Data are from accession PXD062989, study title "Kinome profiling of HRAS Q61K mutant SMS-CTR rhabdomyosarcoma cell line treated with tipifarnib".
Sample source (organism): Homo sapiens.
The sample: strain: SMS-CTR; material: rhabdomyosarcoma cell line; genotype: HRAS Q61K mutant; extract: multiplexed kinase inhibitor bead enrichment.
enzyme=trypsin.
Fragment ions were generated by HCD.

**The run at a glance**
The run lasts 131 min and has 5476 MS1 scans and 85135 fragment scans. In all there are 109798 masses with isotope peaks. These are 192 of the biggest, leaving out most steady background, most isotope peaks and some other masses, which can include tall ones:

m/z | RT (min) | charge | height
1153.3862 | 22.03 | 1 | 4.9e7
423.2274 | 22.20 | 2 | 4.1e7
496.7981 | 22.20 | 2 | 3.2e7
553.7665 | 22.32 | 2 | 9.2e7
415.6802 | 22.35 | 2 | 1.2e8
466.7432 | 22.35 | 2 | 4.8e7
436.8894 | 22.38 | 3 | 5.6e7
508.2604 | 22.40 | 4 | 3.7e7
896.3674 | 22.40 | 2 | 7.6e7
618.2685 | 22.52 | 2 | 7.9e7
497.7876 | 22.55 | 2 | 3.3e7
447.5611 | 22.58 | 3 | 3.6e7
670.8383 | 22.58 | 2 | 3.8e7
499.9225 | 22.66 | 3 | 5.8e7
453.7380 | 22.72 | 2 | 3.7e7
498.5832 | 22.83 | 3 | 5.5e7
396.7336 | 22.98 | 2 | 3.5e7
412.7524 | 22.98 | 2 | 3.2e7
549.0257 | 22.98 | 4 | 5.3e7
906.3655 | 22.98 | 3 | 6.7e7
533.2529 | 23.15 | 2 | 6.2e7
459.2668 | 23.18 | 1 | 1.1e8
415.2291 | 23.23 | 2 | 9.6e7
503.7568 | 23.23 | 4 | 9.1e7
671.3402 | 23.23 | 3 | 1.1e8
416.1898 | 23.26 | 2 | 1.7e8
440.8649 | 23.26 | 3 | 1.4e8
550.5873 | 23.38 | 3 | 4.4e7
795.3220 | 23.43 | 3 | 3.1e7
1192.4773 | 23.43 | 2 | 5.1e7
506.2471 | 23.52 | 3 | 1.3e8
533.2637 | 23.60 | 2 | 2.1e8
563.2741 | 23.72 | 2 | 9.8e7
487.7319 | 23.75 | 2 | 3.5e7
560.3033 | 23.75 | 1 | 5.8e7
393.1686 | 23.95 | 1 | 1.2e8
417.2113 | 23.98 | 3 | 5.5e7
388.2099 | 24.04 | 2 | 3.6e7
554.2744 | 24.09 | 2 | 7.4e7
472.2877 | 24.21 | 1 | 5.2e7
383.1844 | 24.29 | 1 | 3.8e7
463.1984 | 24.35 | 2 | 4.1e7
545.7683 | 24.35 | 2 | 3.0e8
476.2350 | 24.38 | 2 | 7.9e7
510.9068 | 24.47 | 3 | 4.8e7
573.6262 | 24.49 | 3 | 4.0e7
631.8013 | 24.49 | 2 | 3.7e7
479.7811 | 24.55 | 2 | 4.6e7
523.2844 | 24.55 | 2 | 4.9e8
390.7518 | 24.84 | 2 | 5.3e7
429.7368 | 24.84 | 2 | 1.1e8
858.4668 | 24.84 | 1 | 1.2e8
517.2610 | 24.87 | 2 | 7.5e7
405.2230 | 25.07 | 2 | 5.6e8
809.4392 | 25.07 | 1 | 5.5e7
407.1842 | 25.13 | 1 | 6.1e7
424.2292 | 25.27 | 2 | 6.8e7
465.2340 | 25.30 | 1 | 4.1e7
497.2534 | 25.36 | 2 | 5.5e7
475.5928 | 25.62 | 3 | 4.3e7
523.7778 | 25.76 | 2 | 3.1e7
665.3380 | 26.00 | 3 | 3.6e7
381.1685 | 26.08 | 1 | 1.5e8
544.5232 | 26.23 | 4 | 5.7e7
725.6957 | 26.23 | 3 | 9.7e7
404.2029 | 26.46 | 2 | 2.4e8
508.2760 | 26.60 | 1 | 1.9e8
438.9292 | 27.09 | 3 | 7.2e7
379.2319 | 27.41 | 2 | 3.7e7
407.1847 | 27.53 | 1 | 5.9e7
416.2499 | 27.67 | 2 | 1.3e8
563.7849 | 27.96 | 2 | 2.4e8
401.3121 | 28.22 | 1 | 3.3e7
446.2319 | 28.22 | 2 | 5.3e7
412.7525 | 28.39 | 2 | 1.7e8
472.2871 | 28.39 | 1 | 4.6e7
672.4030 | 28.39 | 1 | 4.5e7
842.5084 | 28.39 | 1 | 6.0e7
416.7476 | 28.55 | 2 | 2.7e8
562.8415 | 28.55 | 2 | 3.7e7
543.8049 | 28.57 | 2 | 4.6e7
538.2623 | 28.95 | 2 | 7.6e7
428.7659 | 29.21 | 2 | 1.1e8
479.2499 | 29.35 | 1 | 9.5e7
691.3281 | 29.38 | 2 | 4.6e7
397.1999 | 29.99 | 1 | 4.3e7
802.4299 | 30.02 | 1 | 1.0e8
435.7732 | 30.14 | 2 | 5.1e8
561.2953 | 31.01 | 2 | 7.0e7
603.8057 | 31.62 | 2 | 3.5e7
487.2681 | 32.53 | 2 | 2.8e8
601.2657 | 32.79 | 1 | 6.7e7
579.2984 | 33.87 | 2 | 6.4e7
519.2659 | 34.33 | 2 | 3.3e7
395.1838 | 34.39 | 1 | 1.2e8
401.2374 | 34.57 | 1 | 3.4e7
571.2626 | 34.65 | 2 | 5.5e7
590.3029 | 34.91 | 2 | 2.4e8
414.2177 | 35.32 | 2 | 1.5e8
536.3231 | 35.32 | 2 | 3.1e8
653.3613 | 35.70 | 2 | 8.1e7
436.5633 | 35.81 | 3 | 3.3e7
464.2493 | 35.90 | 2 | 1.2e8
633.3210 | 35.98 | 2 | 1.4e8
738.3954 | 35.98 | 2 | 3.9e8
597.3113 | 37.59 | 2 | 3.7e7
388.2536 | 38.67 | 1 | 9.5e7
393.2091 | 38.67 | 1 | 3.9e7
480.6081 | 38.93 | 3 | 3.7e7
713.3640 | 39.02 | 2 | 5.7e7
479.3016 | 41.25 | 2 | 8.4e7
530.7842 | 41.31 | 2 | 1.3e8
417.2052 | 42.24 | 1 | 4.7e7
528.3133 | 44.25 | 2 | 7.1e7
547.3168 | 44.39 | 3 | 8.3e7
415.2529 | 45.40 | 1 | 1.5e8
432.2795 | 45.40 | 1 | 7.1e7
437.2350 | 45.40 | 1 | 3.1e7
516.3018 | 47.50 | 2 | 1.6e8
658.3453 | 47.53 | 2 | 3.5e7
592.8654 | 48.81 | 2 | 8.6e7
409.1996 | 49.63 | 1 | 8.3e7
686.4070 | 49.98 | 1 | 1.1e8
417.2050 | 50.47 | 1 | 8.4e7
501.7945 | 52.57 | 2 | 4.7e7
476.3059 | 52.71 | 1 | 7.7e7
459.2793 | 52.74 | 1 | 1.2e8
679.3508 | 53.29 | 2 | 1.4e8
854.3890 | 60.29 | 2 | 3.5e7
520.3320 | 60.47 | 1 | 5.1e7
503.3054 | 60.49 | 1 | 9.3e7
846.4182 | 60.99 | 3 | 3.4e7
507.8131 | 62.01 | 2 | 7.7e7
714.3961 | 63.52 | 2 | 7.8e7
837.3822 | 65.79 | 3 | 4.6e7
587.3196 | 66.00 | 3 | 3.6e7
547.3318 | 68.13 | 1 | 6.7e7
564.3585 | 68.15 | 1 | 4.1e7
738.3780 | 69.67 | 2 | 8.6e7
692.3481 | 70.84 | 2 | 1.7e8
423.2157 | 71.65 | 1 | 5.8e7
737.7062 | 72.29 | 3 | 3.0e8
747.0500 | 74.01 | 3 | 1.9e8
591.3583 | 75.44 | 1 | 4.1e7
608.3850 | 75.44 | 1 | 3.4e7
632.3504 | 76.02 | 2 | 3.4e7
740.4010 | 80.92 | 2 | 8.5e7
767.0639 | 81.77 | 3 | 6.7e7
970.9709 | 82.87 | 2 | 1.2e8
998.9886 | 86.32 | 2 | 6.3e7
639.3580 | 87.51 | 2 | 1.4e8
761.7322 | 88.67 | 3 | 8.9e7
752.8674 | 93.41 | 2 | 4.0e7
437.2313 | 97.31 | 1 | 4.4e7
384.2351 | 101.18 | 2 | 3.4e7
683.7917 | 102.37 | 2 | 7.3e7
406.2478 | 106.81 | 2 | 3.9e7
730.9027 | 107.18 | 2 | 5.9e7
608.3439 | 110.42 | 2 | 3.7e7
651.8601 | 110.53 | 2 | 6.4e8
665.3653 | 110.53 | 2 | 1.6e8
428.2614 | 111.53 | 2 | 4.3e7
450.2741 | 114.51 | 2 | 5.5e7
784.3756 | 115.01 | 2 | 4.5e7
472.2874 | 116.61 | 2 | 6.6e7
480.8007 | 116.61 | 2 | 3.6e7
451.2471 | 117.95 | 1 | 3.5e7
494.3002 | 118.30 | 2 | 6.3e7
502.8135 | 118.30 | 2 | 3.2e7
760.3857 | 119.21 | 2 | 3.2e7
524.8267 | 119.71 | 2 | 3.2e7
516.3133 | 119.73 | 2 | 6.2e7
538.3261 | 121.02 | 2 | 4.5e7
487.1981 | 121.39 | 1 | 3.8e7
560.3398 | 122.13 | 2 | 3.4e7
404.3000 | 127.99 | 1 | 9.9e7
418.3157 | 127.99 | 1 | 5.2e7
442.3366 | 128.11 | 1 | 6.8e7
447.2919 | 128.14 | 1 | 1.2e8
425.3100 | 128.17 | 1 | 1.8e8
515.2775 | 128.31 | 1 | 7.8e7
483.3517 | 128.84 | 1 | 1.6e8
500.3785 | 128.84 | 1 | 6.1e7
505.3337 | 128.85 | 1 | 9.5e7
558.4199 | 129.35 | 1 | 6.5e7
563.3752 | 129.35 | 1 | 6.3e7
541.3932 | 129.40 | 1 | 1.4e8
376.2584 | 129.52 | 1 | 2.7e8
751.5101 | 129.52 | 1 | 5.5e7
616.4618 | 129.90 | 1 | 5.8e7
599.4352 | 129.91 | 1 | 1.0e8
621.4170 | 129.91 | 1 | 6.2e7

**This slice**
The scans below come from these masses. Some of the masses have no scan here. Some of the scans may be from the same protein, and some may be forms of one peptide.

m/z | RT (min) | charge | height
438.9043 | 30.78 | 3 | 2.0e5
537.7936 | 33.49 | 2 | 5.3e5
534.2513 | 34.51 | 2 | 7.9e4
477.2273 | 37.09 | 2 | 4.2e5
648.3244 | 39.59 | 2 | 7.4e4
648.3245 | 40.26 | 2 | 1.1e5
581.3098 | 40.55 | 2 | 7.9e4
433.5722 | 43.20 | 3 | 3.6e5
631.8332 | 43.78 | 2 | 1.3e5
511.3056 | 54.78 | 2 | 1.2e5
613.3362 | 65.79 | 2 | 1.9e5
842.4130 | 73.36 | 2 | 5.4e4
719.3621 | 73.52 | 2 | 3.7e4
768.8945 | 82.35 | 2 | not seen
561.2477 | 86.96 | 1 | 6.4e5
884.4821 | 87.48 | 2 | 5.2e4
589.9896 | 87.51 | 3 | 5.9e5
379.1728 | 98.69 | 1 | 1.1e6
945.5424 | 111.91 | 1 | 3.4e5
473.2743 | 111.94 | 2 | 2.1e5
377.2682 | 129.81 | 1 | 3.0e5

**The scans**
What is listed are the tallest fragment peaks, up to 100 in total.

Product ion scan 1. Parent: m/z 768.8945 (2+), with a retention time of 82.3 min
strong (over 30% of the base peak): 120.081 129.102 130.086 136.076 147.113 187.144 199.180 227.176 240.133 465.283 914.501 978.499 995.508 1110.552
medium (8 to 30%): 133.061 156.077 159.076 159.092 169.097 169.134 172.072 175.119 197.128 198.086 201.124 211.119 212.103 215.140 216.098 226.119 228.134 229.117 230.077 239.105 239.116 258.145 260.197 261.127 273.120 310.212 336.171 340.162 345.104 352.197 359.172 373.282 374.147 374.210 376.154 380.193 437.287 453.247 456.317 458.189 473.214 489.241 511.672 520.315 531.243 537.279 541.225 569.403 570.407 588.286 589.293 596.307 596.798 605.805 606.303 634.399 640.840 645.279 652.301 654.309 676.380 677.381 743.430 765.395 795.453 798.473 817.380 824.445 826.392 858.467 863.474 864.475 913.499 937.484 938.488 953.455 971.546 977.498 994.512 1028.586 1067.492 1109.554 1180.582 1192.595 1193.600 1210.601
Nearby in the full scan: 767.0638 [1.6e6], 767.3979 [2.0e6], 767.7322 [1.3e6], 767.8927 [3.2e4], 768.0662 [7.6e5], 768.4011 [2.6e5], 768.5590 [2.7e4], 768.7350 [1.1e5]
ID: VSAVLNGMLDQSFR
Confidence: 90%
Not ruled out: none
Source protein: DNA-dependent protein kinase catalytic subunit (PRKDC, P78527)
Annotated peaks:
| m/z | ion |
|---|---|
| 120.081 | immonium F |
| 1110.552 | b11-H2O |
| 240.133 | b3-H2O |
| 1180.582 | y10 |
| 1067.492 | y9 |
| 953.455 | y8 |
| 537.279 | y4 |
| 258.145 | b3 |
| 169.097 | b2-H2O |
| 652.301 | y5 |
| 175.119 | y1 |
| 765.395 | y6 |

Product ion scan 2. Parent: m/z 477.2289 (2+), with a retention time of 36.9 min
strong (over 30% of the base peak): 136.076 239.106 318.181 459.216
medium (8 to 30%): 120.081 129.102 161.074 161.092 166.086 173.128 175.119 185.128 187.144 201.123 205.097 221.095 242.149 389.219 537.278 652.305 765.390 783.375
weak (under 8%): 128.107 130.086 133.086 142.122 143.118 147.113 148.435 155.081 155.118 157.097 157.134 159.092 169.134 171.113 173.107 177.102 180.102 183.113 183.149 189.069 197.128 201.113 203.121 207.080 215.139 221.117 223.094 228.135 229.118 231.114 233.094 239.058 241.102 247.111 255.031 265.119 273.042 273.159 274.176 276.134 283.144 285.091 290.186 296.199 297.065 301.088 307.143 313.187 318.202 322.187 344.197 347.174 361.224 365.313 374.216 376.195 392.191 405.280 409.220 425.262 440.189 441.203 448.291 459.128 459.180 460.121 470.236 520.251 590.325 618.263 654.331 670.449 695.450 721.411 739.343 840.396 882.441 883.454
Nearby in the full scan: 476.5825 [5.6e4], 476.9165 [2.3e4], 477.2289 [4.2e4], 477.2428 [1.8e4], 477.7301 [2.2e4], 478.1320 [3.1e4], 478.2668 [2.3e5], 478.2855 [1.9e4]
Compared with scan 1, the neutral mass is about 583.33 Da lighter. Shared peaks include scan 1's y1, y4, y5 and y6.
ID: GMLDQSFR
Confidence: 90%
Not ruled out: none
Source protein: DNA-dependent protein kinase catalytic subunit (PRKDC, P78527)
Annotated peaks:
| m/z | ion |
|---|---|
| 120.081 | immonium F |
| 652.305 | y5 |
| 765.390 | y6 |
| 537.278 | y4 |
| 175.119 | y1 |
| 161.074 | a2 |
| 189.069 | b2 |
| 520.251 | y4-NH3 |
| 409.220 | y3 |
| 392.191 | y3-NH3 |
| 322.187 | y2 |

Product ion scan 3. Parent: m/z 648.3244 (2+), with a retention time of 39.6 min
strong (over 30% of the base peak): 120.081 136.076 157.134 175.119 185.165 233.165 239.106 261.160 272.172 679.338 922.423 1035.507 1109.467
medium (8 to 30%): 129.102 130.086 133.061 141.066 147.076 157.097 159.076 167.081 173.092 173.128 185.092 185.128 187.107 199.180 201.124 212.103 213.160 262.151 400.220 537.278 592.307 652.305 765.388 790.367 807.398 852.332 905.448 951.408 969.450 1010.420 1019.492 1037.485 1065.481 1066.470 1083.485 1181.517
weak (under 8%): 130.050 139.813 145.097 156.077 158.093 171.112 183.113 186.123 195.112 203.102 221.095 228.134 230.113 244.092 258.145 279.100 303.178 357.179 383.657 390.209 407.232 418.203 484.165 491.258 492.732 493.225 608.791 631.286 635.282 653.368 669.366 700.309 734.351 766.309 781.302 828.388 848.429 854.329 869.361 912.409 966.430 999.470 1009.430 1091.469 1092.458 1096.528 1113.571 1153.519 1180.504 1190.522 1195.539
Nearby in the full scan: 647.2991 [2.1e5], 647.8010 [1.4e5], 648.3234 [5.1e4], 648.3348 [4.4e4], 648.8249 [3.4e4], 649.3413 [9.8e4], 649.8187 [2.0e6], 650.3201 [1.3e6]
Compared with scan 1, the neutral mass is about 241.14 Da lighter. The peaks in common include scan 1's y1, y4, y5 and y6.
ID: VLNGM[Oxidation]LDQSFR
Confidence: 95%
Not ruled out: none
Source protein: DNA-dependent protein kinase catalytic subunit (PRKDC, P78527)
Annotated peaks:
| m/z | ion |
|---|---|
| 120.081 | immonium F |
| 185.165 | a2 |
| 175.119 | y1 |
| 1019.492 | y9-CH4SO |
| 765.388 | y6 |
| 537.278 | y4 |
| 1083.485 | y9 |
| 652.305 | y5 |
| 905.448 | y8-CH4SO |
| 213.160 | b2 |
| 1066.470 | y9-NH3 |
| 969.450 | y8 |
| 1065.481 | y9-H2O |
| 848.429 | y7-CH4SO |
| 158.093 | y1-NH3 |
| 635.282 | y5-NH3 |

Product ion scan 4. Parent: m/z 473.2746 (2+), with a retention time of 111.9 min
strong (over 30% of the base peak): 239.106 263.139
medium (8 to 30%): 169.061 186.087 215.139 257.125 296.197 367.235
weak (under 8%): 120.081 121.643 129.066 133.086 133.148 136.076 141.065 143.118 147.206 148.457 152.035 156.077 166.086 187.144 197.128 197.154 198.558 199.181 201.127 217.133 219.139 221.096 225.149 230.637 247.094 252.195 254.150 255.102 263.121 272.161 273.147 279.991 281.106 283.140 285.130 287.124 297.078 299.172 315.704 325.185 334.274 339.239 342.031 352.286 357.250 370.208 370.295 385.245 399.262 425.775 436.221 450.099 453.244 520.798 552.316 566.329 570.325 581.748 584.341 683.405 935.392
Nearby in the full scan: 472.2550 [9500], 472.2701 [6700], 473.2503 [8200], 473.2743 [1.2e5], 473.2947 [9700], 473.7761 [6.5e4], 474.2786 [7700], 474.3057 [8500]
ID: GQAVTLLPF
Confidence: 98%
Not ruled out: none
Source protein: DNA-dependent protein kinase catalytic subunit (PRKDC, P78527)
Annotated peaks:
| m/z | ion |
|---|---|
| 263.139 | y2 |
| 186.087 | b2 |
| 257.125 | b3 |
| 169.061 | b2-NH3 |
| 254.150 | int AVT-H2O |
| 272.161 | int AVT |
| 299.172 | int QAV |
| 385.245 | int AVTL |
| 120.081 | immonium F |
| 552.316 | b6-H2O |
| 570.325 | b6 |
| 166.086 | y1 |
| 683.405 | b7 |

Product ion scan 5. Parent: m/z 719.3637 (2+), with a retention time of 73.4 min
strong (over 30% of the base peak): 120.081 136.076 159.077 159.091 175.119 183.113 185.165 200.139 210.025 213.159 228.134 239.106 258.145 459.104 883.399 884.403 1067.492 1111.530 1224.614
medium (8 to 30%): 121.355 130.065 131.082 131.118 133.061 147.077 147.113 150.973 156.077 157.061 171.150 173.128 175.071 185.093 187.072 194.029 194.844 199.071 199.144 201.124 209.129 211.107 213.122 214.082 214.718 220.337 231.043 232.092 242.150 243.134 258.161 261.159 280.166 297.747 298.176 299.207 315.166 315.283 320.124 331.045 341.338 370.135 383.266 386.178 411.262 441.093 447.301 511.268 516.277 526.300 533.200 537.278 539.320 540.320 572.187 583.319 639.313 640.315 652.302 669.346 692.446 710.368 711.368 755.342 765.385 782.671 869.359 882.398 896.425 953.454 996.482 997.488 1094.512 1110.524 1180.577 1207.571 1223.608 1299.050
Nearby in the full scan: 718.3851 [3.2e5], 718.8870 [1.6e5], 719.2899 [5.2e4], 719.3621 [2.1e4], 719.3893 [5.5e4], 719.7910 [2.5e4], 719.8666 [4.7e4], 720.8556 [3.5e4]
Compared with scan 1, this peptide measures about 99.06 Da lighter. Recurring here: scan 1's y1, y4, y5, y6, y8, y9 and y10.
ID: SAVLNGMLDQSFR
Confidence: 99%
Not ruled out: none
Source protein: DNA-dependent protein kinase catalytic subunit (PRKDC, P78527)
Annotated peaks:
| m/z | ion |
|---|---|
| 120.081 | immonium F |
| 1067.492 | y9 |
| 258.145 | b3 |
| 884.403 | b9-NH3 |
| 175.119 | y1 |
| 159.077 | b2 |
| 953.454 | y8 |
| 537.278 | y4 |
| 1180.577 | y10 |
| 652.302 | y5 |
| 765.385 | y6 |
| 640.315 | y11 2+ |
| 131.082 | a2 |
| 896.425 | y7 |
| 710.368 | precursor-H2O 2+ |

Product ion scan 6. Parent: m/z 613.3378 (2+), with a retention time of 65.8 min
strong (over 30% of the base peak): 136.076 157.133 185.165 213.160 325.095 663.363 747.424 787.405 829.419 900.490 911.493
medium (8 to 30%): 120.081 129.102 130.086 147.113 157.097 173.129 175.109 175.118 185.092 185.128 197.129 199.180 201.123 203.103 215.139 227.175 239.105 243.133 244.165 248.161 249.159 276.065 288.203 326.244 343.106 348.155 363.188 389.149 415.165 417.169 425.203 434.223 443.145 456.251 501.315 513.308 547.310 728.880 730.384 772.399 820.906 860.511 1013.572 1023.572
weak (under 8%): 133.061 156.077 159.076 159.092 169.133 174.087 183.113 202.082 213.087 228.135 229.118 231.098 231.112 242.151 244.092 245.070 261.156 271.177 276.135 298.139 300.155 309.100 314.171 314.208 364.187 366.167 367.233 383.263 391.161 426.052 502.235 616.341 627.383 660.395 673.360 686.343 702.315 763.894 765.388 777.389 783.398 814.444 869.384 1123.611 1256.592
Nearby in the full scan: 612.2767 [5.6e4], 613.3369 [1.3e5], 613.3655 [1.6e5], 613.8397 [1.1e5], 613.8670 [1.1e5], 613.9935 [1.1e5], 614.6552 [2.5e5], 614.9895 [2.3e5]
ID: TTYISLLADTK
Confidence: 99%
Not ruled out: none
Source protein: DNA-dependent protein kinase catalytic subunit (PRKDC, P78527)
Annotated peaks:
| m/z | ion |
|---|---|
| 136.076 | immonium Y |
| 747.424 | y7 |
| 130.086 | y1-NH3 |
| 203.103 | b2 |
| 348.155 | b3-H2O |
| 175.109 | a2 |
| 1023.572 | y9 |
| 248.161 | y2 |
| 860.511 | y8 |
| 129.102 | y1-H2O |
| 434.223 | y4 |
| 547.310 | y5 |
| 185.092 | b2-H2O |
| 147.113 | y1 |
| 363.188 | y3 |
| 660.395 | y6 |
| 300.155 | int LAD |
| 314.208 | int ISL |
| 366.167 | b3 |
| 364.187 | int YIS |

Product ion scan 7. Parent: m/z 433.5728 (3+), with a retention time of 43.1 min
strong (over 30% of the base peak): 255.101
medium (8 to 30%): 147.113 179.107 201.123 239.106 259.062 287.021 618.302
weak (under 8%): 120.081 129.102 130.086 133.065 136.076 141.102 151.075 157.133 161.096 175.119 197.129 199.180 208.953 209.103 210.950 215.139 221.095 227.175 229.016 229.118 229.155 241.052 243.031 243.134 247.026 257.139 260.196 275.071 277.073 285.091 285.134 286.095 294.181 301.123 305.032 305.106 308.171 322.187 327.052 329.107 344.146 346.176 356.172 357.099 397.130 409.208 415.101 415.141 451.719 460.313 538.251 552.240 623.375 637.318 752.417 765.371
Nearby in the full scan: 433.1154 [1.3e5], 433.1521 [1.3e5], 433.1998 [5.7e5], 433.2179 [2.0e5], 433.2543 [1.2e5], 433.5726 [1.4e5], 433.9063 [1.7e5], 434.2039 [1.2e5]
ID: LIVAHFPMQSR
Confidence: 70%
Not ruled out: none
Source protein: DNA-dependent protein kinase catalytic subunit (PRKDC, P78527), if the peptide is right
Annotated peaks:
| m/z | ion |
|---|---|
| 618.302 | y5 |
| 199.180 | a2 |
| 765.371 | y6 |
| 120.081 | immonium F |
| 451.719 | y7 2+ |
| 175.119 | y1 |
| 227.175 | b2 |

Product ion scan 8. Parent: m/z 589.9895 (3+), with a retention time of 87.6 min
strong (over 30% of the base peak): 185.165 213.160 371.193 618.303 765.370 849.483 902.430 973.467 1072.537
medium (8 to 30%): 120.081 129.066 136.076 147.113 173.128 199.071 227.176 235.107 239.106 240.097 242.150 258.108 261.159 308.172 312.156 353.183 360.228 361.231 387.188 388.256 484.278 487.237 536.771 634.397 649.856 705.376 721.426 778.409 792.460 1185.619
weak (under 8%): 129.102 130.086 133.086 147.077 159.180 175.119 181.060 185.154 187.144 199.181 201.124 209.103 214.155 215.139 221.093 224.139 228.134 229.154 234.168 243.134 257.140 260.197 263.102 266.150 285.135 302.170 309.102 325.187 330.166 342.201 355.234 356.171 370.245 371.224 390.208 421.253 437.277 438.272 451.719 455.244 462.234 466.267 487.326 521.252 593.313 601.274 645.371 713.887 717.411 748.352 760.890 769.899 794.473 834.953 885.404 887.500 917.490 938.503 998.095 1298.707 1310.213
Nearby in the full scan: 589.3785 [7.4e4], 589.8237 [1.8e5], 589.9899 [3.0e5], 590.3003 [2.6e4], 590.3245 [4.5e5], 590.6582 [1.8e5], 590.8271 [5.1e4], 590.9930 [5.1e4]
ID: VLEQLIVAHFPMQSR
Confidence: 99%
Not ruled out: none
Source protein: DNA-dependent protein kinase catalytic subunit (PRKDC, P78527)
Annotated peaks:
| m/z | ion |
|---|---|
| 185.165 | a2 |
| 618.303 | y5 |
| 973.467 | y8 |
| 902.430 | y7 |
| 765.370 | y6 |
| 213.160 | b2 |
| 1072.537 | y9 |
| 371.193 | int LEQ |
| 258.108 | int EQ |
| 240.097 | int EQ-H2O |
| 353.183 | int LEQ-H2O |
| 120.081 | immonium F |
| 1185.619 | y10 |
| 536.771 | y9 2+ |
| 487.237 | y8 2+ |
| 227.176 | int LI |
| 242.150 | int QL |
| 705.376 | y12-NH3 2+ |
| 484.278 | int LEQL |
| 649.856 | y11 2+ |
| 778.409 | y13 2+ |
| 308.172 | int VAH |
| 451.719 | y7 2+ |
| 243.134 | int LE |
| 285.135 | int HF |
| 593.313 | y10 2+ |
| 214.155 | int QL-CO |
| 199.181 | int LI-CO |
| 209.103 | int AH |
| 175.119 | y1 |
| 713.887 | y12 2+ |
| 356.171 | int AHF |
| 342.201 | b3 |
| 215.139 | int LE-CO |
| 1298.707 | y11 |
| 834.953 | y14 2+ |
| 748.352 | y6-NH3 |
| 769.899 | y13-NH3 2+ |
| 601.274 | y5-NH3 |
| 257.140 | int HF-CO |
| 355.234 | int QLI |
| 521.252 | y4 |
| 421.253 | int IVAH |
| 390.208 | y3 |
| 885.404 | y7-NH3 |

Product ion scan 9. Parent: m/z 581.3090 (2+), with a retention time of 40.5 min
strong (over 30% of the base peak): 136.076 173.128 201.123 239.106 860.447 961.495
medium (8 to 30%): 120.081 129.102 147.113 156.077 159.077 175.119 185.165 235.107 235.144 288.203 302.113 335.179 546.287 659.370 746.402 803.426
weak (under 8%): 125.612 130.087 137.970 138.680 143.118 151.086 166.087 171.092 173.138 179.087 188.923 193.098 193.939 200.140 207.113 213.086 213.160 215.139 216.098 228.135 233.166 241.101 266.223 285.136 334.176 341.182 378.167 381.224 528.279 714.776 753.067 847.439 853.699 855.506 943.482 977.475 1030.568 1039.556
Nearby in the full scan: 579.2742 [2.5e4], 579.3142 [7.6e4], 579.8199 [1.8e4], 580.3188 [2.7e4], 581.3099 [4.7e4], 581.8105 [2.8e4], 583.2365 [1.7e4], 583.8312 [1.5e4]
ID: SLTGGSLEELR
Confidence: 99%
Not ruled out: none
Source protein: DNA-dependent protein kinase catalytic subunit (PRKDC, P78527)
Annotated peaks:
| m/z | ion |
|---|---|
| 173.128 | a2 |
| 961.495 | y9 |
| 860.447 | y8 |
| 201.123 | b2 |
| 803.426 | y7 |
| 175.119 | y1 |
| 659.370 | y5 |
| 288.203 | y2 |
| 546.287 | y4 |
| 159.077 | int TG |
| 746.402 | y6 |
| 943.482 | y9-H2O |
| 215.139 | int LT |
| 216.098 | int TGG |
| 528.279 | y4-H2O |
| 341.182 | b4-H2O |

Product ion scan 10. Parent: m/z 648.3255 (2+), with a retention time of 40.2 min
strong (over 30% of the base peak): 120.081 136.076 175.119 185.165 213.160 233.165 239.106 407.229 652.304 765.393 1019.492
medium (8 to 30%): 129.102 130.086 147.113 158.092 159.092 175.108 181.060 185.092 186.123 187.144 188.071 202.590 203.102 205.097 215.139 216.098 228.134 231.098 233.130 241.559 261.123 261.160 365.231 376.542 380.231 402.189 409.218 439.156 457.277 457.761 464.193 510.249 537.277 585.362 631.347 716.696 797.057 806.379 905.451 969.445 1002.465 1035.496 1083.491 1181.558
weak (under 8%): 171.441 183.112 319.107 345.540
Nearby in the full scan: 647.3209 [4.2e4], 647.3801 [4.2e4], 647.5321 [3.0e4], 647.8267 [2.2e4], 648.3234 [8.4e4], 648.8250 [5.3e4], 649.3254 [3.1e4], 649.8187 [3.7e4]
The same precursor as scan 3. Shared peaks include that scan's b2, y1, y4, y5, y6, y8 and y9.
ID: VLNGM[Oxidation]LDQSFR
Confidence: 99%
Not ruled out: none
Source protein: DNA-dependent protein kinase catalytic subunit (PRKDC, P78527)
Annotated peaks:
| m/z | ion |
|---|---|
| 185.165 | a2 |
| 1019.492 | y9-CH4SO |
| 765.393 | y6 |
| 120.081 | immonium F |
| 652.304 | y5 |
| 213.160 | b2 |
| 175.119 | y1 |
| 1083.491 | y9 |
| 537.277 | y4 |
| 905.451 | y8-CH4SO |
| 969.445 | y8 |
| 409.218 | y3 |
| 158.092 | y1-NH3 |
| 319.107 | int NGM[Oxidation] |

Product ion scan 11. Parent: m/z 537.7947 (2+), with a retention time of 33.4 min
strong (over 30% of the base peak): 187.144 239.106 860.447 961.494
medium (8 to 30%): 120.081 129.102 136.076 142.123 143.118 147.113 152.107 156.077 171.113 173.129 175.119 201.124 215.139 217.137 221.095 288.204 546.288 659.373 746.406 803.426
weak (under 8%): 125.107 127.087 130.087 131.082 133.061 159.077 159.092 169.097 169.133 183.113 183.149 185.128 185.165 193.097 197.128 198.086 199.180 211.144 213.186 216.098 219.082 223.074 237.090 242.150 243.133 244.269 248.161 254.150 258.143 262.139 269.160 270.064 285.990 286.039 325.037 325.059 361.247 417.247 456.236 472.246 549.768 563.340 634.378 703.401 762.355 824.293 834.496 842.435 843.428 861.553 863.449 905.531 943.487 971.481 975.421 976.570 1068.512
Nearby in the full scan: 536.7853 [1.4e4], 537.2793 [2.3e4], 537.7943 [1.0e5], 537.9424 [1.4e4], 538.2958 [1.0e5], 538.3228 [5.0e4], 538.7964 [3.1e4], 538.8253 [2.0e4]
Against scan 9, the neutral mass is about 87.03 Da lighter. The peaks in common include scan 9's y1, y2, y4, y5, y6, y7, y8 and y9.
ID: LTGGSLEELR
Confidence: 99%
Not ruled out: none
Source protein: DNA-dependent protein kinase catalytic subunit (PRKDC, P78527)
Annotated peaks:
| m/z | ion |
|---|---|
| 860.447 | y8 |
| 187.144 | a2 |
| 961.494 | y9 |
| 175.119 | y1 |
| 215.139 | b2 |
| 546.288 | y4 |
| 803.426 | y7 |
| 288.204 | y2 |
| 173.129 | int SL-CO |
| 659.373 | y5 |
| 746.406 | y6 |
| 201.124 | int SL |
| 943.487 | y9-H2O |
| 159.077 | int TG |
| 417.247 | y3 |
| 197.128 | b2-H2O |
| 842.435 | y8-H2O |
| 254.150 | b3-H2O |
| 216.098 | int TGG |
| 843.428 | y8-NH3 |
| 183.113 | int SL-H2O |
| 131.082 | int TG-CO |
| 243.133 | int LE |
| 258.143 | int GSL |
| 472.246 | y9-H2O 2+ |
| 198.086 | int TGG-H2O |

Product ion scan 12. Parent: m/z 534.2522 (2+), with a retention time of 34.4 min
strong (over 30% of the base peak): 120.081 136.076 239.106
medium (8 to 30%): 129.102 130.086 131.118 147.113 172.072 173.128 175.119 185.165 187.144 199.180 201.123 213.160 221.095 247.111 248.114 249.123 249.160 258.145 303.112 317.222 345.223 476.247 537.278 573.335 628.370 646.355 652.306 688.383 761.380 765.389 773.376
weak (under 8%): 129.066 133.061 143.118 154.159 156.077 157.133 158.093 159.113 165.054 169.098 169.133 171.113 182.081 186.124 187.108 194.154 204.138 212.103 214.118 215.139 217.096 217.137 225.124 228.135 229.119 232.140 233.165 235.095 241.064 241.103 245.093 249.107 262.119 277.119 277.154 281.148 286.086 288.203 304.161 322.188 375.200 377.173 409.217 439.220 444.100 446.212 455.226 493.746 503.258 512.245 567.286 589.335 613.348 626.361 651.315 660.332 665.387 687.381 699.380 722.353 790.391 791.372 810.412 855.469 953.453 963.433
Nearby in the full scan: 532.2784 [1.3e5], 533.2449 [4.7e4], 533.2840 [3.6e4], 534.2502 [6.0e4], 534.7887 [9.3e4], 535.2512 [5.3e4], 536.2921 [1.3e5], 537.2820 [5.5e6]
Compared with scan 2, the neutral mass is about 114.05 Da heavier. Shared peaks include that scan's y1, y2, y3, y4, y5 and y6. Shifted by that mass: scan 2's b2 to 303.112 (b3 here).
ID: NGMLDQSFR
Confidence: 99%
Not ruled out: none
Source protein: DNA-dependent protein kinase catalytic subunit (PRKDC, P78527)
Annotated peaks:
| m/z | ion |
|---|---|
| 120.081 | immonium F |
| 175.119 | y1 |
| 765.389 | y6 |
| 172.072 | b2 |
| 652.306 | y5 |
| 537.278 | y4 |
| 303.112 | b3 |
| 322.188 | y2 |
| 953.453 | y8 |
| 286.086 | b3-NH3 |
| 409.217 | y3 |
| 158.093 | y1-NH3 |

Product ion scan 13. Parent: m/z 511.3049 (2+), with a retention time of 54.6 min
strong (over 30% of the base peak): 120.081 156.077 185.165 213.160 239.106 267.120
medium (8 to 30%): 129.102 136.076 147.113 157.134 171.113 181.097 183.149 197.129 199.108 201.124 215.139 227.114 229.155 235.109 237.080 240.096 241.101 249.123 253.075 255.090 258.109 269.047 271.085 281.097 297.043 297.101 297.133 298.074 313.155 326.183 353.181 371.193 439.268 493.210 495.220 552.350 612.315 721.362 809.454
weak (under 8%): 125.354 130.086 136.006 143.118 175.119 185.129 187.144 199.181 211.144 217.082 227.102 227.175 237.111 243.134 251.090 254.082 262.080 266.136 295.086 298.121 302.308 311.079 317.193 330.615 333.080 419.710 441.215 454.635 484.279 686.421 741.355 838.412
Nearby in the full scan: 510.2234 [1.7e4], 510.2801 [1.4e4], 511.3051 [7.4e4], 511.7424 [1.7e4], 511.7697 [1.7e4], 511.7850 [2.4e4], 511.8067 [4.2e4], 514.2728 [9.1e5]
Compared with scan 8, this peptide measures about 746.35 Da lighter. The peaks in common include that scan's b2. Moved by the same mass: that scan's y7 to 156.077 (y1 here), y8 to 227.114 (y2 here), y9 to 326.183 (y3 here), y10 to 439.268 (y4 here), y11 to 552.350 (y5 here).
ID: VLEQLIVAH
Confidence: 99%
Not ruled out: none
Source protein: DNA-dependent protein kinase catalytic subunit (PRKDC, P78527)
Annotated peaks:
| m/z | ion |
|---|---|
| 185.165 | a2 |
| 156.077 | y1 |
| 213.160 | b2 |
| 227.114 | y2 |
| 326.183 | y3 |
| 809.454 | y7 |
| 371.193 | int LEQ |
| 439.268 | y4 |
| 552.350 | y5 |
| 353.181 | int LEQ-H2O |
| 484.279 | int LEQL |

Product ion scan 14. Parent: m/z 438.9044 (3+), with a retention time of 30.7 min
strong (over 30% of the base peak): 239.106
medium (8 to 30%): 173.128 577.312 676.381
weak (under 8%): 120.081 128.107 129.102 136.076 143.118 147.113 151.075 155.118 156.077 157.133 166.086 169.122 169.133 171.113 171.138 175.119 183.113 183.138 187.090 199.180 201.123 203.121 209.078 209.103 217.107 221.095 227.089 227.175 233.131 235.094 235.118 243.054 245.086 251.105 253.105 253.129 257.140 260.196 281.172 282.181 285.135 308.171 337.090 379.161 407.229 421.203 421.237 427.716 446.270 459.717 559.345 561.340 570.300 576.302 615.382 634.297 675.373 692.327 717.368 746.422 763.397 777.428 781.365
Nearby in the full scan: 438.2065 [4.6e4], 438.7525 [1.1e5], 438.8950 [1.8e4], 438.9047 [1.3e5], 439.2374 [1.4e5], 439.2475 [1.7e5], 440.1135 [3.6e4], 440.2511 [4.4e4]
ID: LIVAHFPM[Oxidation]QSR
Confidence: 60%
Not ruled out: none
Source protein: DNA-dependent protein kinase catalytic subunit (PRKDC, P78527), if the peptide is right
Annotated peaks:
| m/z | ion |
|---|---|
| 199.180 | a2 |
| 120.081 | immonium F |
| 570.300 | y5-CH4SO |
| 634.297 | y5 |
| 717.368 | y6-CH4SO |
| 175.119 | y1 |
| 781.365 | y6 |
| 227.175 | b2 |
| 459.717 | y7 2+ |
| 427.716 | y7-CH4SO 2+ |

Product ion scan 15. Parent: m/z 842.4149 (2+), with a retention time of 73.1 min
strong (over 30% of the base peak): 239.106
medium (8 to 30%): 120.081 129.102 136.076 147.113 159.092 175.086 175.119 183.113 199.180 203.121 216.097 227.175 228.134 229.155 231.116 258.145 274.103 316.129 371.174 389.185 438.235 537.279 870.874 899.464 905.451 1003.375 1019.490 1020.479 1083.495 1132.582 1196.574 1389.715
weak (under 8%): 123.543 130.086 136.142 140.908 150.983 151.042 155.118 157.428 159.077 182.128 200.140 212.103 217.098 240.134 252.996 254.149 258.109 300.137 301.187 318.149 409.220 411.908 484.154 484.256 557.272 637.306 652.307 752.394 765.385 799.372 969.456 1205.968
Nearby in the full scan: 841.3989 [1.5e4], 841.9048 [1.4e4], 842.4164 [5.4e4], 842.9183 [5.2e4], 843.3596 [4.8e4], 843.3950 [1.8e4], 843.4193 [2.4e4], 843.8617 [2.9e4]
Compared with scan 10, the neutral mass is about 388.18 Da heavier. The peaks in common include that scan's y1, y3, y4, y5, y6, y8 and y9.
ID: MVSAVLNGM[Oxidation]LDQSFR
Confidence: 99%
Not ruled out: none
Source protein: DNA-dependent protein kinase catalytic subunit (PRKDC, P78527)
Annotated peaks:
| m/z | ion |
|---|---|
| 1132.582 | y10-CH4SO |
| 1019.490 | y9-CH4SO |
| 203.121 | a2 |
| 258.145 | int VSA |
| 389.185 | b4 |
| 231.116 | b2 |
| 1196.574 | y10 |
| 175.119 | y1 |
| 120.081 | immonium F |
| 371.174 | b4-H2O |
| 537.279 | y4 |
| 905.451 | y8-CH4SO |
| 1083.495 | y9 |
| 1389.715 | y13-CH4SO |
| 409.220 | y3 |
| 969.456 | y8 |
| 318.149 | b3 |
| 652.307 | y5 |
| 240.134 | int VSA-H2O |
| 300.137 | b3-H2O |
| 765.385 | y6 |

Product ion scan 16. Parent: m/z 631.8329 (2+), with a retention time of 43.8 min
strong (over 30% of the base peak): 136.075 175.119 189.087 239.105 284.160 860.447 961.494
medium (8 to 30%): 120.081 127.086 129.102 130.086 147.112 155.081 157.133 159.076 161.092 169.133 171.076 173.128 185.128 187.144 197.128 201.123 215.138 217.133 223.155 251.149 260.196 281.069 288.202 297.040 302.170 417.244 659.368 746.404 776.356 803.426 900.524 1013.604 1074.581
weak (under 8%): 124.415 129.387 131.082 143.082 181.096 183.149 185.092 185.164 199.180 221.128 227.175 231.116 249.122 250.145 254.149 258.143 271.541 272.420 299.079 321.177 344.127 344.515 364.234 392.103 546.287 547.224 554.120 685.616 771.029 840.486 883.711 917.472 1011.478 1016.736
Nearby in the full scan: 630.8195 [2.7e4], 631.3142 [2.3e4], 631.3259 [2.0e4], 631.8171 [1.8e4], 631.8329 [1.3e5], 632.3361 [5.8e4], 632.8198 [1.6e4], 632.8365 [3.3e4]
Compared with scan 9, this peptide measures about 101.05 Da heavier. The peaks in common include that scan's y1, y2, y4, y5, y6, y7, y8 and y9. Shifted by that mass: that scan's b2 to 302.170 (b3 here).
ID: TSLTGGSLEELR
Confidence: 99%
Not ruled out: none
Source protein: DNA-dependent protein kinase catalytic subunit (PRKDC, P78527)
Annotated peaks:
| m/z | ion |
|---|---|
| 860.447 | y8 |
| 961.494 | y9 |
| 175.119 | y1 |
| 189.087 | b2 |
| 284.160 | b3-H2O |
| 803.426 | y7 |
| 161.092 | a2 |
| 173.128 | int SL-CO |
| 288.202 | y2 |
| 201.123 | int SL |
| 197.128 | int LT-H2O |
| 215.138 | int LT |
| 1074.581 | y10 |
| 187.144 | int LT-CO |
| 171.076 | b2-H2O |
| 659.368 | y5 |
| 746.404 | y6 |
| 417.244 | y3 |
| 302.170 | b3 |
| 159.076 | int TG |
| 546.287 | y4 |
| 258.143 | int GSL |
| 131.082 | int TG-CO |

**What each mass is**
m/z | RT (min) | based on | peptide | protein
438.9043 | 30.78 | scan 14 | LIVAHFPM[Oxidation]QSR (uncertain) | PRKDC, if the peptide is right
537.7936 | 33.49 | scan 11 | LTGGSLEELR | PRKDC
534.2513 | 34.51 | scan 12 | NGMLDQSFR | PRKDC
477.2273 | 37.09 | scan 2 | GMLDQSFR | PRKDC
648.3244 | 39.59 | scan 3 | VLNGM[Oxidation]LDQSFR | PRKDC
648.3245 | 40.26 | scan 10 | VLNGM[Oxidation]LDQSFR | PRKDC
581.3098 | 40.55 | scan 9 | SLTGGSLEELR | PRKDC
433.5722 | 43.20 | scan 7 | LIVAHFPMQSR (uncertain) | PRKDC, if the peptide is right
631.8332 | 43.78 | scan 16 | TSLTGGSLEELR | PRKDC
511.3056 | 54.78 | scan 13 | VLEQLIVAH | PRKDC
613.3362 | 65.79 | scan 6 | TTYISLLADTK | PRKDC
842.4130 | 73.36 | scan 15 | MVSAVLNGM[Oxidation]LDQSFR | PRKDC
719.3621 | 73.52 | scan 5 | SAVLNGMLDQSFR | PRKDC
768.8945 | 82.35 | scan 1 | VSAVLNGMLDQSFR | PRKDC
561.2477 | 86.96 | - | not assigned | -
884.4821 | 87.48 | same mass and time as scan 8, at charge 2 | VLEQLIVAHFPMQSR | PRKDC
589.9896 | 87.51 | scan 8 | VLEQLIVAHFPMQSR | PRKDC
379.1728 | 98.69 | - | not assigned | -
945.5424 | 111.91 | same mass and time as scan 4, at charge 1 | GQAVTLLPF | PRKDC
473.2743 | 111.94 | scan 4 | GQAVTLLPF | PRKDC
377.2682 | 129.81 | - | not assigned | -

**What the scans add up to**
- Scans 1, 2, 3, 4, 5, 6, 8, 9, 10, 11, 12, 13, 15 and 16: 13 peptides of DNA-dependent protein kinase catalytic subunit (PRKDC, P78527). These scans cover residues 1592-1606, 1673-1683, 1690-1698, 1700-1711 and 1713-1727 of its 4128 residues. Scans 7 and 14 may belong here too.